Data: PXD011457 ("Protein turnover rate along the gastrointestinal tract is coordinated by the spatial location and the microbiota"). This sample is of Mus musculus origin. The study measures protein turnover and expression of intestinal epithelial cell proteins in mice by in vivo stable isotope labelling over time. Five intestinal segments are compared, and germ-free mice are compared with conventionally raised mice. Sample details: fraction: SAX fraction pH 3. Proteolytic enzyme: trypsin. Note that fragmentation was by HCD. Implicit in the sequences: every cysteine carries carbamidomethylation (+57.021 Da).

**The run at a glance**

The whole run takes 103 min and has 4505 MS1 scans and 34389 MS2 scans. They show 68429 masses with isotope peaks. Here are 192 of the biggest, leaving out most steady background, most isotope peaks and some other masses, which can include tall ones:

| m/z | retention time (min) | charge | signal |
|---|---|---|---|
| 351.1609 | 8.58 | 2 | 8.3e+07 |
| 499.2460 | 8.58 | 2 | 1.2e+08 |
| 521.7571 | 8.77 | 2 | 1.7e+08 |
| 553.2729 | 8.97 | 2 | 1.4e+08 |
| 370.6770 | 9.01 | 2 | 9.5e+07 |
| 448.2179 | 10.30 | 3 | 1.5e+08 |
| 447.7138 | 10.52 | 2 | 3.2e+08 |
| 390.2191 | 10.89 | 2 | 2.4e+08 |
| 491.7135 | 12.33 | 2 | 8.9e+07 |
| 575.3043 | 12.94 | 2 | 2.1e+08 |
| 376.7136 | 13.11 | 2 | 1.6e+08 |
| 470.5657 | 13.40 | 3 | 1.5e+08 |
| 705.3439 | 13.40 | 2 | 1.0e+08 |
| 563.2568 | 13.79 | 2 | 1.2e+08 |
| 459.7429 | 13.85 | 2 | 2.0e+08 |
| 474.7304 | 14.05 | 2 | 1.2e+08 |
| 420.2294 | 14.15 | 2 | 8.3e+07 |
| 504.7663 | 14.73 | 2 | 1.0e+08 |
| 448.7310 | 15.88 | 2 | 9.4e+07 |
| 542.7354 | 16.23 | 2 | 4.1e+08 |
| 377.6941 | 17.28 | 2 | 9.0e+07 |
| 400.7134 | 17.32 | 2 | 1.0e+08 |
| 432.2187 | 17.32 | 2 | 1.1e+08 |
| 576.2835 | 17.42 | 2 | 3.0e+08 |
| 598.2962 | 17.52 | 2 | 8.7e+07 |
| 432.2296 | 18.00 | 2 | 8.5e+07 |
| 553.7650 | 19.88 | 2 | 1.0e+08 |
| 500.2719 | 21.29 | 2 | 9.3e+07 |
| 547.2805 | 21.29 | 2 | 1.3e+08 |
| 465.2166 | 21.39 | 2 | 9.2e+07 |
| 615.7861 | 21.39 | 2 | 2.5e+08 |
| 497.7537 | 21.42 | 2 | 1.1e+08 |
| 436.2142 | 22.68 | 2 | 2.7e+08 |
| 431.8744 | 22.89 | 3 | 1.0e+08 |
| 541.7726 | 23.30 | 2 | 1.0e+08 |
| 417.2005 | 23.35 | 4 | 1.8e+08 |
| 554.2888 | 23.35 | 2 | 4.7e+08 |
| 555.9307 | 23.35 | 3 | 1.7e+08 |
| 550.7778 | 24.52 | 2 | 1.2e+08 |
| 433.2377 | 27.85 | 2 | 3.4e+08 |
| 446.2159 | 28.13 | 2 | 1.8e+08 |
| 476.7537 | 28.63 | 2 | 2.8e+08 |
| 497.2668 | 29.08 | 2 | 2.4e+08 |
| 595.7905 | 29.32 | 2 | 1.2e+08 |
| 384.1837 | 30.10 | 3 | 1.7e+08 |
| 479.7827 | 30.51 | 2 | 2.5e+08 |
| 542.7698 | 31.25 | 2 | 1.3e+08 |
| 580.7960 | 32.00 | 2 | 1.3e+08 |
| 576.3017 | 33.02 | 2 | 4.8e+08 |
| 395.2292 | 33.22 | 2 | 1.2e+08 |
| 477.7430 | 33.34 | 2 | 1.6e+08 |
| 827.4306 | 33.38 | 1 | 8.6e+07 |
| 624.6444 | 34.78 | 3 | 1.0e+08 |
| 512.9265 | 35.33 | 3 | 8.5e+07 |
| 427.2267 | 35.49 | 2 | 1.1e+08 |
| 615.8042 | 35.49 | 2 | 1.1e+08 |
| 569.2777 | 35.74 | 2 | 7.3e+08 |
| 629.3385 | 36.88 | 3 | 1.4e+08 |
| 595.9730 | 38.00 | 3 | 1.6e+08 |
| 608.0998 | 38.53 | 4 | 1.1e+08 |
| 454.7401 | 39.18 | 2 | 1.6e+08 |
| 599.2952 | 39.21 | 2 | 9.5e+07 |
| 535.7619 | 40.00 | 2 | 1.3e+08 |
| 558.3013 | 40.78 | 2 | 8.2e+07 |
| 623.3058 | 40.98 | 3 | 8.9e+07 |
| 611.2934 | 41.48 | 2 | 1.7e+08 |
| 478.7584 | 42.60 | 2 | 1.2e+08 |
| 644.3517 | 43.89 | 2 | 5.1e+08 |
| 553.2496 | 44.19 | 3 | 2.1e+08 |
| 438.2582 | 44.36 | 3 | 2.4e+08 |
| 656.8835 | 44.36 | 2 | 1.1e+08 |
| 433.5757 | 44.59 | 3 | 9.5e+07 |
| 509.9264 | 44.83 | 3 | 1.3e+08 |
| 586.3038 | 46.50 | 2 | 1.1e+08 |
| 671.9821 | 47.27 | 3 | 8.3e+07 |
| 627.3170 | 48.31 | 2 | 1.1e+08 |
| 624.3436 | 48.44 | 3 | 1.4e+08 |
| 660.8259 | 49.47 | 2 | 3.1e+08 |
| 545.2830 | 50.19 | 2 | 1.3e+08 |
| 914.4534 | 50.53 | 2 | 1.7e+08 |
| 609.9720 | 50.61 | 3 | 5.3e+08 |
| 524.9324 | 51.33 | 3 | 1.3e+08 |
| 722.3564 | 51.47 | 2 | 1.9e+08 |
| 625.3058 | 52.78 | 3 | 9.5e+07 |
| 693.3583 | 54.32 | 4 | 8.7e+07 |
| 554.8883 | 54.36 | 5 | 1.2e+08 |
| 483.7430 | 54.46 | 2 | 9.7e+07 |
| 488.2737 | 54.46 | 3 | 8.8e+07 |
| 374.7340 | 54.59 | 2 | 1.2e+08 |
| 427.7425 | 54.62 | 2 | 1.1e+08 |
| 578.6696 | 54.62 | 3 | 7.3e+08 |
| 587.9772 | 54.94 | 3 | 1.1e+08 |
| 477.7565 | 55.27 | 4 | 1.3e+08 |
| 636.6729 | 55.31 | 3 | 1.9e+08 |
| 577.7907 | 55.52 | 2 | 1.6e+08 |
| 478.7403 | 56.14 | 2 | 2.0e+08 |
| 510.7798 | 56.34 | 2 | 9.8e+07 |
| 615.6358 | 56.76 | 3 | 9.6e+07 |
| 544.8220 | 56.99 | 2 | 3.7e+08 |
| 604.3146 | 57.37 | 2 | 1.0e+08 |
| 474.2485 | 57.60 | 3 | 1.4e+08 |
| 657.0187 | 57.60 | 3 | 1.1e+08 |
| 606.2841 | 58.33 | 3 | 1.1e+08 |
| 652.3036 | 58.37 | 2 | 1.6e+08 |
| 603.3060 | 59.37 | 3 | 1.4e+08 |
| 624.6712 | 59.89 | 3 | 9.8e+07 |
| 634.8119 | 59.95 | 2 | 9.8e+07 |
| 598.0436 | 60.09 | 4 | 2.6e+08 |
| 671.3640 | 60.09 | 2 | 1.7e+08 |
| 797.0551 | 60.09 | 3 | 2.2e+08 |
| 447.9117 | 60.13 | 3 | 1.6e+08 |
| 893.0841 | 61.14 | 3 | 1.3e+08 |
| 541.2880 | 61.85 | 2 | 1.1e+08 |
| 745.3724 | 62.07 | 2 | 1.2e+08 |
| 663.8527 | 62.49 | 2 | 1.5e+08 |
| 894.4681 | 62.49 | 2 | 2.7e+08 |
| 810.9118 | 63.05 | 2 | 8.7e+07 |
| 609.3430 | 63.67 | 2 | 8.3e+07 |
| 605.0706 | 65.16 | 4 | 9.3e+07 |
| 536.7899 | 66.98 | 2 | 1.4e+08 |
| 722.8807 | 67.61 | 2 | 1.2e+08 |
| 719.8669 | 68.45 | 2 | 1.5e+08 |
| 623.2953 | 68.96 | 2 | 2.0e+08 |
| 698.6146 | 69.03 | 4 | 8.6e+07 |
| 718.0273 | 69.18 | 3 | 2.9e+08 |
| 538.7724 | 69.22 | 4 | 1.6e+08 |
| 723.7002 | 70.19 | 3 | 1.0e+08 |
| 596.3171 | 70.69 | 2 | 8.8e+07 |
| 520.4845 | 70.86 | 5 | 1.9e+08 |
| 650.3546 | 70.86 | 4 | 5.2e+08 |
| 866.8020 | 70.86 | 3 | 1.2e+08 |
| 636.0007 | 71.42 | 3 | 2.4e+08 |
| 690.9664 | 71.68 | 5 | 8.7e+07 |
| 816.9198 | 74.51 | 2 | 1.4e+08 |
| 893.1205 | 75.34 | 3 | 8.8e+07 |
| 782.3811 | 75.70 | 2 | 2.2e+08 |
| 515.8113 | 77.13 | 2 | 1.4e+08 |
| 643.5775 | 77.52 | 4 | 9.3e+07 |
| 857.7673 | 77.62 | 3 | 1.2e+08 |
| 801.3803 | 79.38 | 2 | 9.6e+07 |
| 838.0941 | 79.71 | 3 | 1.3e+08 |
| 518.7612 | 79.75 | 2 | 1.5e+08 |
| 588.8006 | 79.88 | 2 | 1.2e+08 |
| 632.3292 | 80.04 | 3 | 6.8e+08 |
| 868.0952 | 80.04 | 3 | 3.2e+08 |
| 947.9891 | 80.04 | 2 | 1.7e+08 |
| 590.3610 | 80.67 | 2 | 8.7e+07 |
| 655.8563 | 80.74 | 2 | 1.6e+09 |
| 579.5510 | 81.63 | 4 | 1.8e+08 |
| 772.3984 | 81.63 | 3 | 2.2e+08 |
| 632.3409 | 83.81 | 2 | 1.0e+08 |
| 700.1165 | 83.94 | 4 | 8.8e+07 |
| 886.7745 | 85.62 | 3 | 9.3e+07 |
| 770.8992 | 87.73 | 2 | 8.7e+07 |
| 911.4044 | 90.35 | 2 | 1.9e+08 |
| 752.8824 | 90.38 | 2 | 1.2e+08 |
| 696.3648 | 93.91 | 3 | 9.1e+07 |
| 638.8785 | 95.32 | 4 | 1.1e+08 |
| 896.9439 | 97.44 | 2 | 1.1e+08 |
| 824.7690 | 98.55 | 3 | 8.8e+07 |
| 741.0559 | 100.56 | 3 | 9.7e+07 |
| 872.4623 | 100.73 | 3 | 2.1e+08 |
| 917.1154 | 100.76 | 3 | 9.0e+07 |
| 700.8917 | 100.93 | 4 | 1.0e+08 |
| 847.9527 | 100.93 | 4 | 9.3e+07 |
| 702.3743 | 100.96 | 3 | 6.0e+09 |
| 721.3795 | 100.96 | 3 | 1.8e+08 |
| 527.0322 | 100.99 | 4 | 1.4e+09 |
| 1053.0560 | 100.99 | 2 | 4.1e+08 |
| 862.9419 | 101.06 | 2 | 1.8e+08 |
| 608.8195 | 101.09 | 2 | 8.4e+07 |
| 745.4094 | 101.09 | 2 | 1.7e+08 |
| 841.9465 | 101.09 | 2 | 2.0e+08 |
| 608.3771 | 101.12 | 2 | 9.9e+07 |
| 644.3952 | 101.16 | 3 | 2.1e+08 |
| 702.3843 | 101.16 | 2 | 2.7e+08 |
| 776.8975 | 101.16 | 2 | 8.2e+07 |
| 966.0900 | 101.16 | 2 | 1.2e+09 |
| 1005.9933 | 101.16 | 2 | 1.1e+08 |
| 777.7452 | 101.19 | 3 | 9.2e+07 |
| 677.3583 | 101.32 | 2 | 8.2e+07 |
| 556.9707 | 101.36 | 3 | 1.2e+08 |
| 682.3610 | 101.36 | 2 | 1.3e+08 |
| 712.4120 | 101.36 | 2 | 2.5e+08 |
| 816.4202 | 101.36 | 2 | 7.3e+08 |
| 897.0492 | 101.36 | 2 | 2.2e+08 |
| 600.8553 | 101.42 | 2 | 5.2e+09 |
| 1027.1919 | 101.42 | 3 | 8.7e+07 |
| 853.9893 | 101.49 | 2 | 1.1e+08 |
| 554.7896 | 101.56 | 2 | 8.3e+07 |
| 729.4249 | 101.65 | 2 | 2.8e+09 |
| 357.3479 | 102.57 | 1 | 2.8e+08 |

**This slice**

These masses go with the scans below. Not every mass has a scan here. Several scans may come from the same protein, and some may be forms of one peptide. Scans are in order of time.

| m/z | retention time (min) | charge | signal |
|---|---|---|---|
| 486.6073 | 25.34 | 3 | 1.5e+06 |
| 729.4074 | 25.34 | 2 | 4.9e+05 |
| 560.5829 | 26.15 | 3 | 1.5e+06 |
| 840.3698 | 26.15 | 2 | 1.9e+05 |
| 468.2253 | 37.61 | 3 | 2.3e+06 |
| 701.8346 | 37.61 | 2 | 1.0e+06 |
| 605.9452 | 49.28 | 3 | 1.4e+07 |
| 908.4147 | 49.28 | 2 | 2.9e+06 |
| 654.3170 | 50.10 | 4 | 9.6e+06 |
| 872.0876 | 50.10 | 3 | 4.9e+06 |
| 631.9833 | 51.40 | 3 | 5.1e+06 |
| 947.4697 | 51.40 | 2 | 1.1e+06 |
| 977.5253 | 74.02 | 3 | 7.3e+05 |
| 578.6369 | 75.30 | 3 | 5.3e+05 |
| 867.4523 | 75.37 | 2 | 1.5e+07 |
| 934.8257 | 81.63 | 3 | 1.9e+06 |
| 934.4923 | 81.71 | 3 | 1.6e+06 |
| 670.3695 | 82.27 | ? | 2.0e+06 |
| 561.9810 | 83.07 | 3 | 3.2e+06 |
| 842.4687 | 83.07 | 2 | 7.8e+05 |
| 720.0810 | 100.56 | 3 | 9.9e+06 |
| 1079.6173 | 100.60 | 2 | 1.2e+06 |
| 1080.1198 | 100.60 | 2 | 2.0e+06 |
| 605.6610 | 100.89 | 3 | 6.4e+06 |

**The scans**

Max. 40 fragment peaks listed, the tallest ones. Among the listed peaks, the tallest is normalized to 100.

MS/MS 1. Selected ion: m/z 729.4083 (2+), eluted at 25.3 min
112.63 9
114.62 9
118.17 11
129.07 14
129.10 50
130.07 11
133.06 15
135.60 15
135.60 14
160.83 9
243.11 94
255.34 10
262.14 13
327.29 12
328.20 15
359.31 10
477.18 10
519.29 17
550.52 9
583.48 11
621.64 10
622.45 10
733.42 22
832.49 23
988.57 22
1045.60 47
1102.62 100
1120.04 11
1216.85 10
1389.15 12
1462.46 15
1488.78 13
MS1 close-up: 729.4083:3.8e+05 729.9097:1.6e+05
Fragment ions: {"b2": 129.07, "y1-H2O": 129.10, "b3": 243.11, "y4": 519.29, "y6": 733.42, "y7": 832.49, "y9": 988.57, "y10": 1045.60, "y11": 1102.62}
Ranked matches:
#1 AGNLGGGVVTIERSK (very strong)
Protein: Large ribosomal subunit protein eL22 (Rpl22, P67984)

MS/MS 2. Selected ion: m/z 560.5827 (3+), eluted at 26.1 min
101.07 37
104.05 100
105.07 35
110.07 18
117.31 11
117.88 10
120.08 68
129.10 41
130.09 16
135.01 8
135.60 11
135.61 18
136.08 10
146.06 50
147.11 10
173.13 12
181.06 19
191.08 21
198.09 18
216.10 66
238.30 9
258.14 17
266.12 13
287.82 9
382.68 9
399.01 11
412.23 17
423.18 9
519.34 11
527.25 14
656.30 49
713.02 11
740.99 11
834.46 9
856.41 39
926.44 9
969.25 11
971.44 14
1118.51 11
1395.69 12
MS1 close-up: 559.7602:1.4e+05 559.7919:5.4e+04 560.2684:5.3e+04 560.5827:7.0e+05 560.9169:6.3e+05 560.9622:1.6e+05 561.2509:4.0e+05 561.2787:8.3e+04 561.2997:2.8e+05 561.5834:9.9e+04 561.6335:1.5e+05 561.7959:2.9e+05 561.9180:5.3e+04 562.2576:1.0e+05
Fragment ions: {"Imm-Q": 101.07, "Imm-M": 104.05, "Imm-H": 110.07, "Imm-F": 120.08, "y1-H2O": 129.10, "y1-NH3": 130.09, "y1": 147.11, "a2": 191.08, "internal SQ-H2O": 198.09, "internal SQ": 216.10, "y2-NH3": 258.14, "internal HQ": 266.12, "y3": 412.23, "y4": 527.25, "y5": 656.30, "y7": 856.41, "y8": 971.44, "y9": 1118.51}
Ranked matches:
#1 MSQSQFDSLEDHQK (very strong)
Protein: DnaJ homolog subfamily C member 25 (Dnajc25, A2ALW5)

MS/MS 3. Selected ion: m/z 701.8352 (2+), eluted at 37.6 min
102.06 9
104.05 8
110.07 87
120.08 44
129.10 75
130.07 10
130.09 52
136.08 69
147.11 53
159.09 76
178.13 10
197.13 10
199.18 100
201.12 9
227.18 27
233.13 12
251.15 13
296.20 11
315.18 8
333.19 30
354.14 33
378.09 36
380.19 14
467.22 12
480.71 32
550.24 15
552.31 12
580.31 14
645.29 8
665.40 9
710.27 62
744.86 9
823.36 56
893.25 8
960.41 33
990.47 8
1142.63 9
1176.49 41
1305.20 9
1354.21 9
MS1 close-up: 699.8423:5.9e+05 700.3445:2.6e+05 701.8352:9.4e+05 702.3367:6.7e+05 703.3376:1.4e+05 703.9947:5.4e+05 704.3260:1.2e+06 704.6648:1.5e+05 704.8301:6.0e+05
Fragment ions: {"Imm-E": 102.06, "Imm-H": 110.07, "y1-H2O": 129.10, "y1-NH3": 130.09, "y1": 147.11, "Imm-W": 159.09, "a2": 199.18, "internal LS": 201.12, "b2": 227.18, "internal HL": 251.15, "b3-H2O": 296.20, "y2-H2O": 315.18, "y2": 333.19, "internal SEH": 354.14, "internal CGC": 378.09, "internal EHL": 380.19, "internal LSEH": 467.22, "y7++": 480.71, "y4": 550.24, "a5": 552.31, "b5": 580.31, "y10++": 645.29, "y5": 710.27, "y6": 823.36, "y7": 960.41, "y9": 1176.49}
Ranked matches:
#1 ILSEHLCGCWK (very strong)
Protein: Interferon-induced very large GTPase 1 (Gvin1, Q80SU7)

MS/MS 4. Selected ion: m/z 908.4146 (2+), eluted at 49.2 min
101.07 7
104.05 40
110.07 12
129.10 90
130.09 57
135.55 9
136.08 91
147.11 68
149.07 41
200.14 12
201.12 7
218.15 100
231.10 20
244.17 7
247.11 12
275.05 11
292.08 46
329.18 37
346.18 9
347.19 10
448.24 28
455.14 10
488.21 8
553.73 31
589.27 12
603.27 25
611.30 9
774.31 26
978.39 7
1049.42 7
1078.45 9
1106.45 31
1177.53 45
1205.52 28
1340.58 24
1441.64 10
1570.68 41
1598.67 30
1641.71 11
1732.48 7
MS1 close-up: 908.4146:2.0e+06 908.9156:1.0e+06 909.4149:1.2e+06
Fragment ions: {"Imm-Q": 101.07, "Imm-M": 104.05, "y1-H2O": 129.10, "y1-NH3": 130.09, "Imm-Y": 136.08, "y1": 147.11, "y2-H2O": 200.14, "y2-NH3": 201.12, "y2": 218.15, "internal TE": 231.10, "b2": 292.08, "y3-H2O": 329.18, "y3": 347.19, "y4": 448.24, "b3": 455.14, "b8++": 553.73, "b9++": 603.27, "y5": 611.30, "b5": 774.31, "b7": 978.39, "a8": 1078.45, "b8": 1106.45, "a9": 1177.53, "b9": 1205.52, "a12": 1570.68, "b12": 1598.67}
Ranked matches:
#1 MCYYRFGQVYTEAK (very strong)
Protein: Dolichyl-diphosphooligosaccharide--protein glycosyltransferase subunit STT3A (Stt3a, P46978)

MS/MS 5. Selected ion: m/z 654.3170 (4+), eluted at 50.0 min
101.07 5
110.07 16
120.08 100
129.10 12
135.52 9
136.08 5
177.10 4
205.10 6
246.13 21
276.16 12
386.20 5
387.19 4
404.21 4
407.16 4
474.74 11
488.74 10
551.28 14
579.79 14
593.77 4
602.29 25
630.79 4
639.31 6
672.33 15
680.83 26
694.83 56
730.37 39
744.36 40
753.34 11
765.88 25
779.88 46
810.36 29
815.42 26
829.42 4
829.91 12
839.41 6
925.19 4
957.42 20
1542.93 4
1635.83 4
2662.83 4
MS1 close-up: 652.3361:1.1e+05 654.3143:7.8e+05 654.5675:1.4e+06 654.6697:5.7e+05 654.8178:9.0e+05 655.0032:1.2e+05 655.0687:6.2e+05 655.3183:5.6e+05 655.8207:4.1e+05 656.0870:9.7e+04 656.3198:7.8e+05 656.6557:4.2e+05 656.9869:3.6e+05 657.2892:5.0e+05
Fragment ions: {"Imm-Q": 101.07, "Imm-F": 120.08, "y1-H2O": 129.10, "Imm-Y": 136.08, "internal FG-CO": 177.10, "internal FG": 205.10, "a2": 246.13, "y2": 276.16, "y3-H2O": 386.20, "y3-NH3": 387.19, "y3": 404.21, "internal FGSD": 407.16, "y4": 551.28, "b9-NH3++": 593.77, "b9++": 602.29, "b10++": 630.79, "b11++": 694.83, "b12++": 744.36, "y6": 753.34, "b13++": 779.88, "y7": 810.36, "b14++": 829.42}
Ranked matches:
#1 CLPRQNRYDGQVAVFGSDFQEK (very strong)
Protein: Ubiquitin-like modifier-activating enzyme 1 (Uba1, Q02053)

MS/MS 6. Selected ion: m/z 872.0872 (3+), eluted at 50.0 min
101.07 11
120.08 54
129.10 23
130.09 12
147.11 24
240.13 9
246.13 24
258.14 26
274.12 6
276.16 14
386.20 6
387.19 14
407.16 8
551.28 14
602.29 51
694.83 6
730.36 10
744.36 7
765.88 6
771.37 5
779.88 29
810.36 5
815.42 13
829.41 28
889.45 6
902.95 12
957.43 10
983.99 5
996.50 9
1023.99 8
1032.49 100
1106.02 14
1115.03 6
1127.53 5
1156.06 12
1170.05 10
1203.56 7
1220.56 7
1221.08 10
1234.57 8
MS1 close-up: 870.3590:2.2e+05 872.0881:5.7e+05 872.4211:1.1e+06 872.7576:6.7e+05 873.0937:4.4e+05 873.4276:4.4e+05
The same neutral mass as scan 5, at another charge and at about the same time. Shared peaks include scan 5's b9++, b11++, b12++, b13++, b14++, y2, y4 and y7.
Fragment ions: {"Imm-Q": 101.07, "Imm-F": 120.08, "y1-H2O": 129.10, "y1-NH3": 130.09, "y1": 147.11, "a2": 246.13, "y2-H2O": 258.14, "b2": 274.12, "y2": 276.16, "y3-H2O": 386.20, "y3-NH3": 387.19, "internal FGSD": 407.16, "y4": 551.28, "b9++": 602.29, "b11++": 694.83, "b12++": 744.36, "b13-NH3++": 771.37, "b13++": 779.88, "y7": 810.36, "b14++": 829.41, "b15++": 902.95, "y8": 957.43, "b18++": 1032.49, "b19++": 1106.02, "y10": 1127.53, "b20++": 1170.05, "b9": 1203.56, "b21++": 1234.57}
Ranked matches:
#1 CLPRQNRYDGQVAVFGSDFQEK (very strong)
Protein: Ubiquitin-like modifier-activating enzyme 1 (Uba1, Q02053)

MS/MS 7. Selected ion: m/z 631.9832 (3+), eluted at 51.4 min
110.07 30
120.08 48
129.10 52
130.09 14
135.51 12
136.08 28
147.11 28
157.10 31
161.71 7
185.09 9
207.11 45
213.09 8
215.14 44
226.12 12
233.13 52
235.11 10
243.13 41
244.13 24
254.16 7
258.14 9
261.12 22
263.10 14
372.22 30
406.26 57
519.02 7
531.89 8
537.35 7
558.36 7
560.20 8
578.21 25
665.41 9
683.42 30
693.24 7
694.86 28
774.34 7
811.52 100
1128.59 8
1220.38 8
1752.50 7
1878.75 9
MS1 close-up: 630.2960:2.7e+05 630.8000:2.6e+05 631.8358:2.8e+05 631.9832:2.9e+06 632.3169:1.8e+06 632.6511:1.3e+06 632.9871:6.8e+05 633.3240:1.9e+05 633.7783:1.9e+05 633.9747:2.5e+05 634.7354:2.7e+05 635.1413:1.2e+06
Fragment ions: {"Imm-F": 120.08, "a2": 129.10, "y1-NH3": 130.09, "Imm-Y": 136.08, "y1": 147.11, "b2": 157.10, "internal DP-CO": 185.09, "internal SF-CO": 207.11, "internal DP": 213.09, "b3-H2O": 226.12, "internal PY-CO": 233.13, "internal SF": 235.11, "b3": 244.13, "internal PR": 254.16, "y2-NH3": 258.14, "internal PY": 261.12, "internal FD": 263.10, "y7++": 406.26, "internal PRLGI": 537.35, "y5": 558.36, "internal PYSDD": 578.21, "internal PRLGIQ": 665.41, "y12++": 694.86, "y7": 811.52, "y10": 1128.59}
Ranked matches:
#1 VGSFDPYSDDPRLGIQK (strong)
Protein: LLGL scribble cell polarity complex component 2 (Llgl2, Q3TJ91)

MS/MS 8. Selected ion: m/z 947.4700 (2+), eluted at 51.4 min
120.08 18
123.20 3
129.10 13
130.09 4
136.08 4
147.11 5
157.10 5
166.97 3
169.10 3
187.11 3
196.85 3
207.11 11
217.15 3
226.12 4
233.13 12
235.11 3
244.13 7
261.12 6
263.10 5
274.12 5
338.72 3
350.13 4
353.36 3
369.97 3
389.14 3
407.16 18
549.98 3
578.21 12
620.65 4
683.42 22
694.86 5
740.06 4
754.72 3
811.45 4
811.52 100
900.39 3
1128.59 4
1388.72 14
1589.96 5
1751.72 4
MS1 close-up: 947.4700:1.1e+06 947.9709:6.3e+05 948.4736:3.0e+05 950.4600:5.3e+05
The same neutral mass as scan 7, in a different charge state and at about the same time. Shared peaks include scan 7's b2, b3, y1, y7, y10 and y12++.
Fragment ions: {"Imm-F": 120.08, "a2": 129.10, "y1-NH3": 130.09, "Imm-Y": 136.08, "y1": 147.11, "b2": 157.10, "internal SF-CO": 207.11, "b3-H2O": 226.12, "internal PY-CO": 233.13, "internal SF": 235.11, "b3": 244.13, "internal PY": 261.12, "internal FD": 263.10, "internal SFD": 350.13, "internal GSFD": 407.16, "internal PYSDD": 578.21, "y12++": 694.86, "y7": 811.52, "y10": 1128.59, "y12": 1388.72}
Ranked matches:
#1 VGSFDPYSDDPRLGIQK (strong)
Protein: LLGL scribble cell polarity complex component 2 (Llgl2, Q3TJ91)

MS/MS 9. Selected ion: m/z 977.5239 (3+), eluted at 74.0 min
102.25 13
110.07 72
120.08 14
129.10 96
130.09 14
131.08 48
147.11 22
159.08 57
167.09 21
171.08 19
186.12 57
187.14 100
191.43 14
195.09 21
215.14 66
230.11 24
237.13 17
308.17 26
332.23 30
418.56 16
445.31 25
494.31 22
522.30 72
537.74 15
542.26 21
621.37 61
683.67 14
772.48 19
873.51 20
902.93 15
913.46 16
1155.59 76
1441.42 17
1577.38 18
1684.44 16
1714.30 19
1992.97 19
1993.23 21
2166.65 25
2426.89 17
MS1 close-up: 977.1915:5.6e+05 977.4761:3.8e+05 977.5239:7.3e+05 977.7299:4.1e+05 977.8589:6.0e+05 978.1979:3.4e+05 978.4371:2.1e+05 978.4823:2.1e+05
Fragment ions: {"Imm-H": 110.07, "Imm-F": 120.08, "y1-H2O": 129.10, "y1-NH3": 130.09, "y1": 147.11, "a2": 187.14, "b2": 215.14, "internal IGH": 308.17, "y3": 332.23, "y4": 445.31, "a5": 494.31, "b5": 522.30, "b6": 621.37, "y9": 873.51}
Ranked matches:
#1 TLIGHVPDQREIVSFGSGYGGNSLLGKK with an M+1 precursor (moderate)
#2 TLIGHVPDQ(+0.98)REIVSFGSGYGGNSLLGKK (very weak)
The 1 Da shift has two readings: isotope or deamidation.
Protein: Phosphoenolpyruvate carboxykinase [GTP], mitochondrial (Pck2, Q8BH04)

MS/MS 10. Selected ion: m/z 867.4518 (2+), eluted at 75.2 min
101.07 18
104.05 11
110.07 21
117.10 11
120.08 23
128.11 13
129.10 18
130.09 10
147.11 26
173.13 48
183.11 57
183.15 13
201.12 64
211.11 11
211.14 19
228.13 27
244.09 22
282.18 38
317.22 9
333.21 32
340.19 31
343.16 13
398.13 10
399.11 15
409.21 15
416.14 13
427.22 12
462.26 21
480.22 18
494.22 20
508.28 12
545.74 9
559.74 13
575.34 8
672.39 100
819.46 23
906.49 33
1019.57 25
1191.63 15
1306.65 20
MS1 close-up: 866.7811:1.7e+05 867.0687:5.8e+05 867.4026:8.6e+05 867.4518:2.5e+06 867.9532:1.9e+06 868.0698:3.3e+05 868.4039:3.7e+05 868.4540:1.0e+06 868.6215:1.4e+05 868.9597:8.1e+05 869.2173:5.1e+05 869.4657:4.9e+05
Fragment ions: {"Imm-Q": 101.07, "Imm-F": 120.08, "y1-H2O": 129.10, "y1-NH3": 130.09, "y1": 147.11, "a2": 173.13, "b2-H2O": 183.11, "internal PL-CO": 183.15, "b2": 201.12, "internal PL": 211.14, "internal VQ": 228.13, "internal QD": 244.09, "b3-H2O": 282.18, "y3": 333.21, "internal PLE": 340.19, "internal VQD": 343.16, "internal QDGD": 416.14, "internal PLES": 427.22, "y4": 462.26, "y5": 575.34, "y6": 672.39, "y7": 819.46, "y8": 906.49, "y9": 1019.57, "y11": 1191.63, "y12": 1306.65}
Ranked matches:
#1 VTVQDGDLSFPLESVK (very strong)
Protein: Guanylin (Guca2a, P33680)

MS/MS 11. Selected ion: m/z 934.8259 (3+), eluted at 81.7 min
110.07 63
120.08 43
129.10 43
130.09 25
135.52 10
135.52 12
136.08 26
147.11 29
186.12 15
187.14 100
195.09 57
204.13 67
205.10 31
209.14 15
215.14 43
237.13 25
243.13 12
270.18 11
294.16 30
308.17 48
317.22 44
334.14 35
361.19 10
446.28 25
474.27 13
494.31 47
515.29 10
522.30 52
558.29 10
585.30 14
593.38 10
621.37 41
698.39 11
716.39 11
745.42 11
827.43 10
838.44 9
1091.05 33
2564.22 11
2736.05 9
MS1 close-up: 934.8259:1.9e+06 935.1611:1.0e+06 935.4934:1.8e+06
Fragment ions: {"Imm-H": 110.07, "Imm-F": 120.08, "y1-H2O": 129.10, "y1-NH3": 130.09, "Imm-Y": 136.08, "y1": 147.11, "y2-H2O": 186.12, "a2": 187.14, "internal GH": 195.09, "y2": 204.13, "internal FG": 205.10, "internal HV-CO": 209.14, "b2": 215.14, "internal HV": 237.13, "internal EI": 243.13, "internal GHV": 294.16, "internal IGH": 308.17, "y3": 317.22, "a5": 494.31, "b5": 522.30, "a6": 593.38, "b6": 621.37, "y8": 745.42, "b15-NH3++": 838.44, "y21++": 1091.05}
Ranked matches:
#1 TLIGHVPDQREIVSFGSGYGGNSLLGK with an M+1 precursor (strong)
Protein: Phosphoenolpyruvate carboxykinase [GTP], mitochondrial (Pck2, Q8BH04)

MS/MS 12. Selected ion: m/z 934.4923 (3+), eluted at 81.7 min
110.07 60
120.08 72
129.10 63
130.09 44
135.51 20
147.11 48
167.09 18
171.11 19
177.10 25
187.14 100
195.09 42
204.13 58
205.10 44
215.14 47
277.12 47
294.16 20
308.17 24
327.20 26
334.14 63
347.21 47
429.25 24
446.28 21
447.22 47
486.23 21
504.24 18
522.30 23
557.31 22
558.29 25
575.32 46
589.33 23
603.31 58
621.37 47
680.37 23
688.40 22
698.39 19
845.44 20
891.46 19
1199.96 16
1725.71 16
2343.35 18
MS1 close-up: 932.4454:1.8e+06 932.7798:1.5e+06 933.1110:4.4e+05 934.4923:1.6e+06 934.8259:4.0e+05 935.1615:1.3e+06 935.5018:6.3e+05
Fragment ions: {"Imm-H": 110.07, "Imm-F": 120.08, "y1-H2O": 129.10, "y1-NH3": 130.09, "y1": 147.11, "a2": 187.14, "y2": 204.13, "b2": 215.14, "internal GHV": 294.16, "internal IGH": 308.17, "b5": 522.30, "b6": 621.37, "b12++": 680.37, "y7": 688.40, "y9-NH3": 891.46}
Ranked matches:
#1 TLIGHVPDQREIVSFGSGYGGNSLLGK (strong)
Protein: Phosphoenolpyruvate carboxykinase [GTP], mitochondrial (Pck2, Q8BH04)

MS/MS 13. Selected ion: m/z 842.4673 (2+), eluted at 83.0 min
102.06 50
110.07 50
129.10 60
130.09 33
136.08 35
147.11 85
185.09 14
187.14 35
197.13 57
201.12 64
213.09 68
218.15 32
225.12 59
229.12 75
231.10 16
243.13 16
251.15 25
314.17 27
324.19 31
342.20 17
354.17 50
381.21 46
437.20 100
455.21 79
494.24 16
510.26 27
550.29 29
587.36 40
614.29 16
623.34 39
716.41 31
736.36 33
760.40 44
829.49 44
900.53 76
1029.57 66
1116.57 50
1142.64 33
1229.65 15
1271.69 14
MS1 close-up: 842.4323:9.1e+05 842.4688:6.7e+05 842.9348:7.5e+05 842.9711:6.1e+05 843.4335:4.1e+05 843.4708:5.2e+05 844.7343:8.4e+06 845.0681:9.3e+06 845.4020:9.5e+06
Fragment ions: {"a1": 102.06, "y1-H2O": 129.10, "y1-NH3": 130.09, "y1": 147.11, "a2": 201.12, "internal EL-H2O": 225.12, "b2": 229.12, "internal EL": 243.13, "internal LAE": 314.17, "b3-H2O": 324.19, "b3": 342.20, "y5": 587.36, "y6": 716.41, "y7": 829.49, "y8": 900.53, "y9": 1029.57, "y10": 1142.64, "y11": 1271.69}
Ranked matches:
#1 EVLAELEALEGRVQK (very strong)
Protein: Phosphoenolpyruvate carboxykinase [GTP], mitochondrial (Pck2, Q8BH04)

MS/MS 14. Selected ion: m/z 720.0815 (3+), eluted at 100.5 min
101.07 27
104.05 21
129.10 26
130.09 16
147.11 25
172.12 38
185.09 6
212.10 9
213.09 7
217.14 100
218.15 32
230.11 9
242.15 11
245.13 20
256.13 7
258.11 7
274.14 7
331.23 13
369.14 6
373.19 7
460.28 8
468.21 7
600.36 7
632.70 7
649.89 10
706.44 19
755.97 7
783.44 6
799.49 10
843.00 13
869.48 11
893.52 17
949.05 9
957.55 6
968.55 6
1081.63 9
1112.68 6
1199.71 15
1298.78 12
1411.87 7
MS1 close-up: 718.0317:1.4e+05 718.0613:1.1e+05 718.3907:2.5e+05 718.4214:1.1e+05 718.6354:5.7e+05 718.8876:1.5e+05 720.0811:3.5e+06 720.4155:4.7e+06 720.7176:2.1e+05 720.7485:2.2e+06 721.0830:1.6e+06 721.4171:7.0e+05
Fragment ions: {"Imm-Q": 101.07, "Imm-M": 104.05, "y1-H2O": 129.10, "y1-NH3": 130.09, "y1": 147.11, "internal QT-H2O": 212.10, "a2": 217.14, "y2": 218.15, "internal QT": 230.11, "internal LQ": 242.15, "b2": 245.13, "internal SSV-H2O": 256.13, "internal SSV": 274.14, "y3": 331.23, "b3": 373.19, "y4": 460.28, "y12++": 600.36, "y13++": 649.89, "y14++": 706.44, "y15++": 755.97, "y16++": 799.49, "y17++": 843.00, "y18++": 893.52, "y19-NH3++": 949.05, "y19++": 957.55, "y11": 1112.68, "y12": 1199.71, "y13": 1298.78, "y14": 1411.87}
Ranked matches:
#1 MLQTSSVLVSGLRGLGVEIAK (very strong)
Protein: Ubiquitin-like modifier-activating enzyme 1 (Uba1, Q02053)

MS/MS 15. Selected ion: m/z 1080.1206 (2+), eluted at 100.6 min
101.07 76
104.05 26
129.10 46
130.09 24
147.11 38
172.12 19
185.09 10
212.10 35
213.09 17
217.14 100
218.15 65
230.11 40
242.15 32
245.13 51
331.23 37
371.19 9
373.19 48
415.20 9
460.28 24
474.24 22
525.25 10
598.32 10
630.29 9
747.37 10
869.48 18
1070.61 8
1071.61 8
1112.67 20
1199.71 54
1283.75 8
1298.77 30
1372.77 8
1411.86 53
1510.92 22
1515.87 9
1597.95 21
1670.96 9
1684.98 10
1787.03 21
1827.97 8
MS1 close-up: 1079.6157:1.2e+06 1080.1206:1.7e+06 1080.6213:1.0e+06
Fragment ions: {"Imm-Q": 101.07, "Imm-M": 104.05, "y1-H2O": 129.10, "y1-NH3": 130.09, "y1": 147.11, "internal QT-H2O": 212.10, "a2": 217.14, "y2": 218.15, "internal QT": 230.11, "internal LQ": 242.15, "b2": 245.13, "y3": 331.23, "b3": 373.19, "y4": 460.28, "b4": 474.24, "b6-H2O": 630.29, "b7": 747.37, "prec-H2O++": 1070.61, "y11": 1112.67, "y12": 1199.71, "y13": 1298.77, "b13": 1372.77, "y14": 1411.86, "y15": 1510.92, "y16": 1597.95, "y17": 1684.98, "b18": 1827.97}
Ranked matches:
#1 MLQTSSVLVSGLRGLGVEIAK with an M+1 precursor (very strong)
Protein: Ubiquitin-like modifier-activating enzyme 1 (Uba1, Q02053)

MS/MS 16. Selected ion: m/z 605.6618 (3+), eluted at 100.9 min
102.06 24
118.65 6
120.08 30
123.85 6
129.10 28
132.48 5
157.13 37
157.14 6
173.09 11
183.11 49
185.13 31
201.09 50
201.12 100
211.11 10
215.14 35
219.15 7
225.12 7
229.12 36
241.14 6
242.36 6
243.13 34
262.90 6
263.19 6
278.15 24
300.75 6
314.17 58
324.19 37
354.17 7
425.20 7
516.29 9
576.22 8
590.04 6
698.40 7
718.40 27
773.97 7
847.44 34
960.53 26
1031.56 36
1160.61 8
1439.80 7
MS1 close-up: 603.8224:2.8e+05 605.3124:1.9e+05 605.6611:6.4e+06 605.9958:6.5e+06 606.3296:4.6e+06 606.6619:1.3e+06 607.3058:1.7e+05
Compared with scan 13, the neutral mass is about 131.04 Da heavier. Shared peaks include scan 13's b2. Moved by the same mass: that scan's y1 to 278.15 (y2 here), y5 to 718.40 (y6 here), y6 to 847.44 (y7 here), y7 to 960.53 (y8 here), y8 to 1031.56 (y9 here).
Fragment ions: {"a1": 102.06, "internal LA-CO": 157.13, "internal AE-CO": 173.09, "internal LA": 185.13, "internal AE": 201.09, "a2": 201.12, "b2-H2O": 211.11, "internal EL-CO": 215.14, "internal EL-H2O": 225.12, "b2": 229.12, "internal EL": 243.13, "y2": 278.15, "internal LAE": 314.17, "b3-H2O": 324.19, "y9++": 516.29, "y6": 718.40, "y7": 847.44, "y8": 960.53, "y9": 1031.56, "y10": 1160.61}
Ranked matches:
#1 EVLAELEALEGRVQKM (strong)
Protein: Phosphoenolpyruvate carboxykinase [GTP], mitochondrial (Pck2, Q8BH04)

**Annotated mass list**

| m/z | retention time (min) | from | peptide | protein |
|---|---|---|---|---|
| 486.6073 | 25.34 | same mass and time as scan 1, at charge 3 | AGNLGGGVVTIERSK | Rpl22 |
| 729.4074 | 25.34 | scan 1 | AGNLGGGVVTIERSK | Rpl22 |
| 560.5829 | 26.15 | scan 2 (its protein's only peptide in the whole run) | MSQSQFDSLEDHQK | Dnajc25 (rests on one peptide) |
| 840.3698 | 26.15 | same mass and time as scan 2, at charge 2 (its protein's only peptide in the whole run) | MSQSQFDSLEDHQK | Dnajc25 (rests on one peptide) |
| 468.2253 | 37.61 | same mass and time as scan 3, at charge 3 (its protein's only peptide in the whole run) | ILSEHLCGCWK | Gvin1 (rests on one peptide) |
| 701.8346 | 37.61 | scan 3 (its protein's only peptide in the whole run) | ILSEHLCGCWK | Gvin1 (rests on one peptide) |
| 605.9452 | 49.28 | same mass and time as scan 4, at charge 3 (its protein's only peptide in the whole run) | MCYYRFGQVYTEAK | Stt3a (rests on one peptide) |
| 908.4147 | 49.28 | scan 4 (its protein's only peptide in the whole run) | MCYYRFGQVYTEAK | Stt3a (rests on one peptide) |
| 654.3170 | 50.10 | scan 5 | CLPRQNRYDGQVAVFGSDFQEK | Uba1 |
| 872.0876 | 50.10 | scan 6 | CLPRQNRYDGQVAVFGSDFQEK | Uba1 |
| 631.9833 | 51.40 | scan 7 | VGSFDPYSDDPRLGIQK | Llgl2 |
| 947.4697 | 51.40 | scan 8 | VGSFDPYSDDPRLGIQK | Llgl2 |
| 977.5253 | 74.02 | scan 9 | TLIGHVPDQREIVSFGSGYGGNSLLGKK with an M+1 precursor (uncertain) | Pck2 |
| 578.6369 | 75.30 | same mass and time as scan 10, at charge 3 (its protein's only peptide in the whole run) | VTVQDGDLSFPLESVK | Guca2a (rests on one peptide) |
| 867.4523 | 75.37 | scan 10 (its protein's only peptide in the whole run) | VTVQDGDLSFPLESVK | Guca2a (rests on one peptide) |
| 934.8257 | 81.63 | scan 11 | TLIGHVPDQREIVSFGSGYGGNSLLGK with an M+1 precursor | Pck2 |
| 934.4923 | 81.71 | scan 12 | TLIGHVPDQREIVSFGSGYGGNSLLGK | Pck2 |
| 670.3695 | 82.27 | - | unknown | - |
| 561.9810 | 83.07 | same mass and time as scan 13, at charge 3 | EVLAELEALEGRVQK | Pck2 |
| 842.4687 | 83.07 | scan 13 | EVLAELEALEGRVQK | Pck2 |
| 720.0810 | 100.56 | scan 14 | MLQTSSVLVSGLRGLGVEIAK | Uba1 |
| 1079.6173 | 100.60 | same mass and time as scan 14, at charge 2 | MLQTSSVLVSGLRGLGVEIAK | Uba1 |
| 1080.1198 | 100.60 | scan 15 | MLQTSSVLVSGLRGLGVEIAK with an M+1 precursor | Uba1 |
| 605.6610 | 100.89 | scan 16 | EVLAELEALEGRVQKM | Pck2 |

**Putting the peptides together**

- Scans 5, 6, 14 and 15: 2 peptides of Ubiquitin-like modifier-activating enzyme 1 (Uba1, Q02053). These scans cover residues 69-89 and 444-465 of its 1058 residues.
- Scans 9, 11, 12, 13 and 16: 4 peptides of Phosphoenolpyruvate carboxykinase [GTP], mitochondrial (Pck2, Q8BH04). These scans cover residues 235-262 and 625-640 of its 640 residues.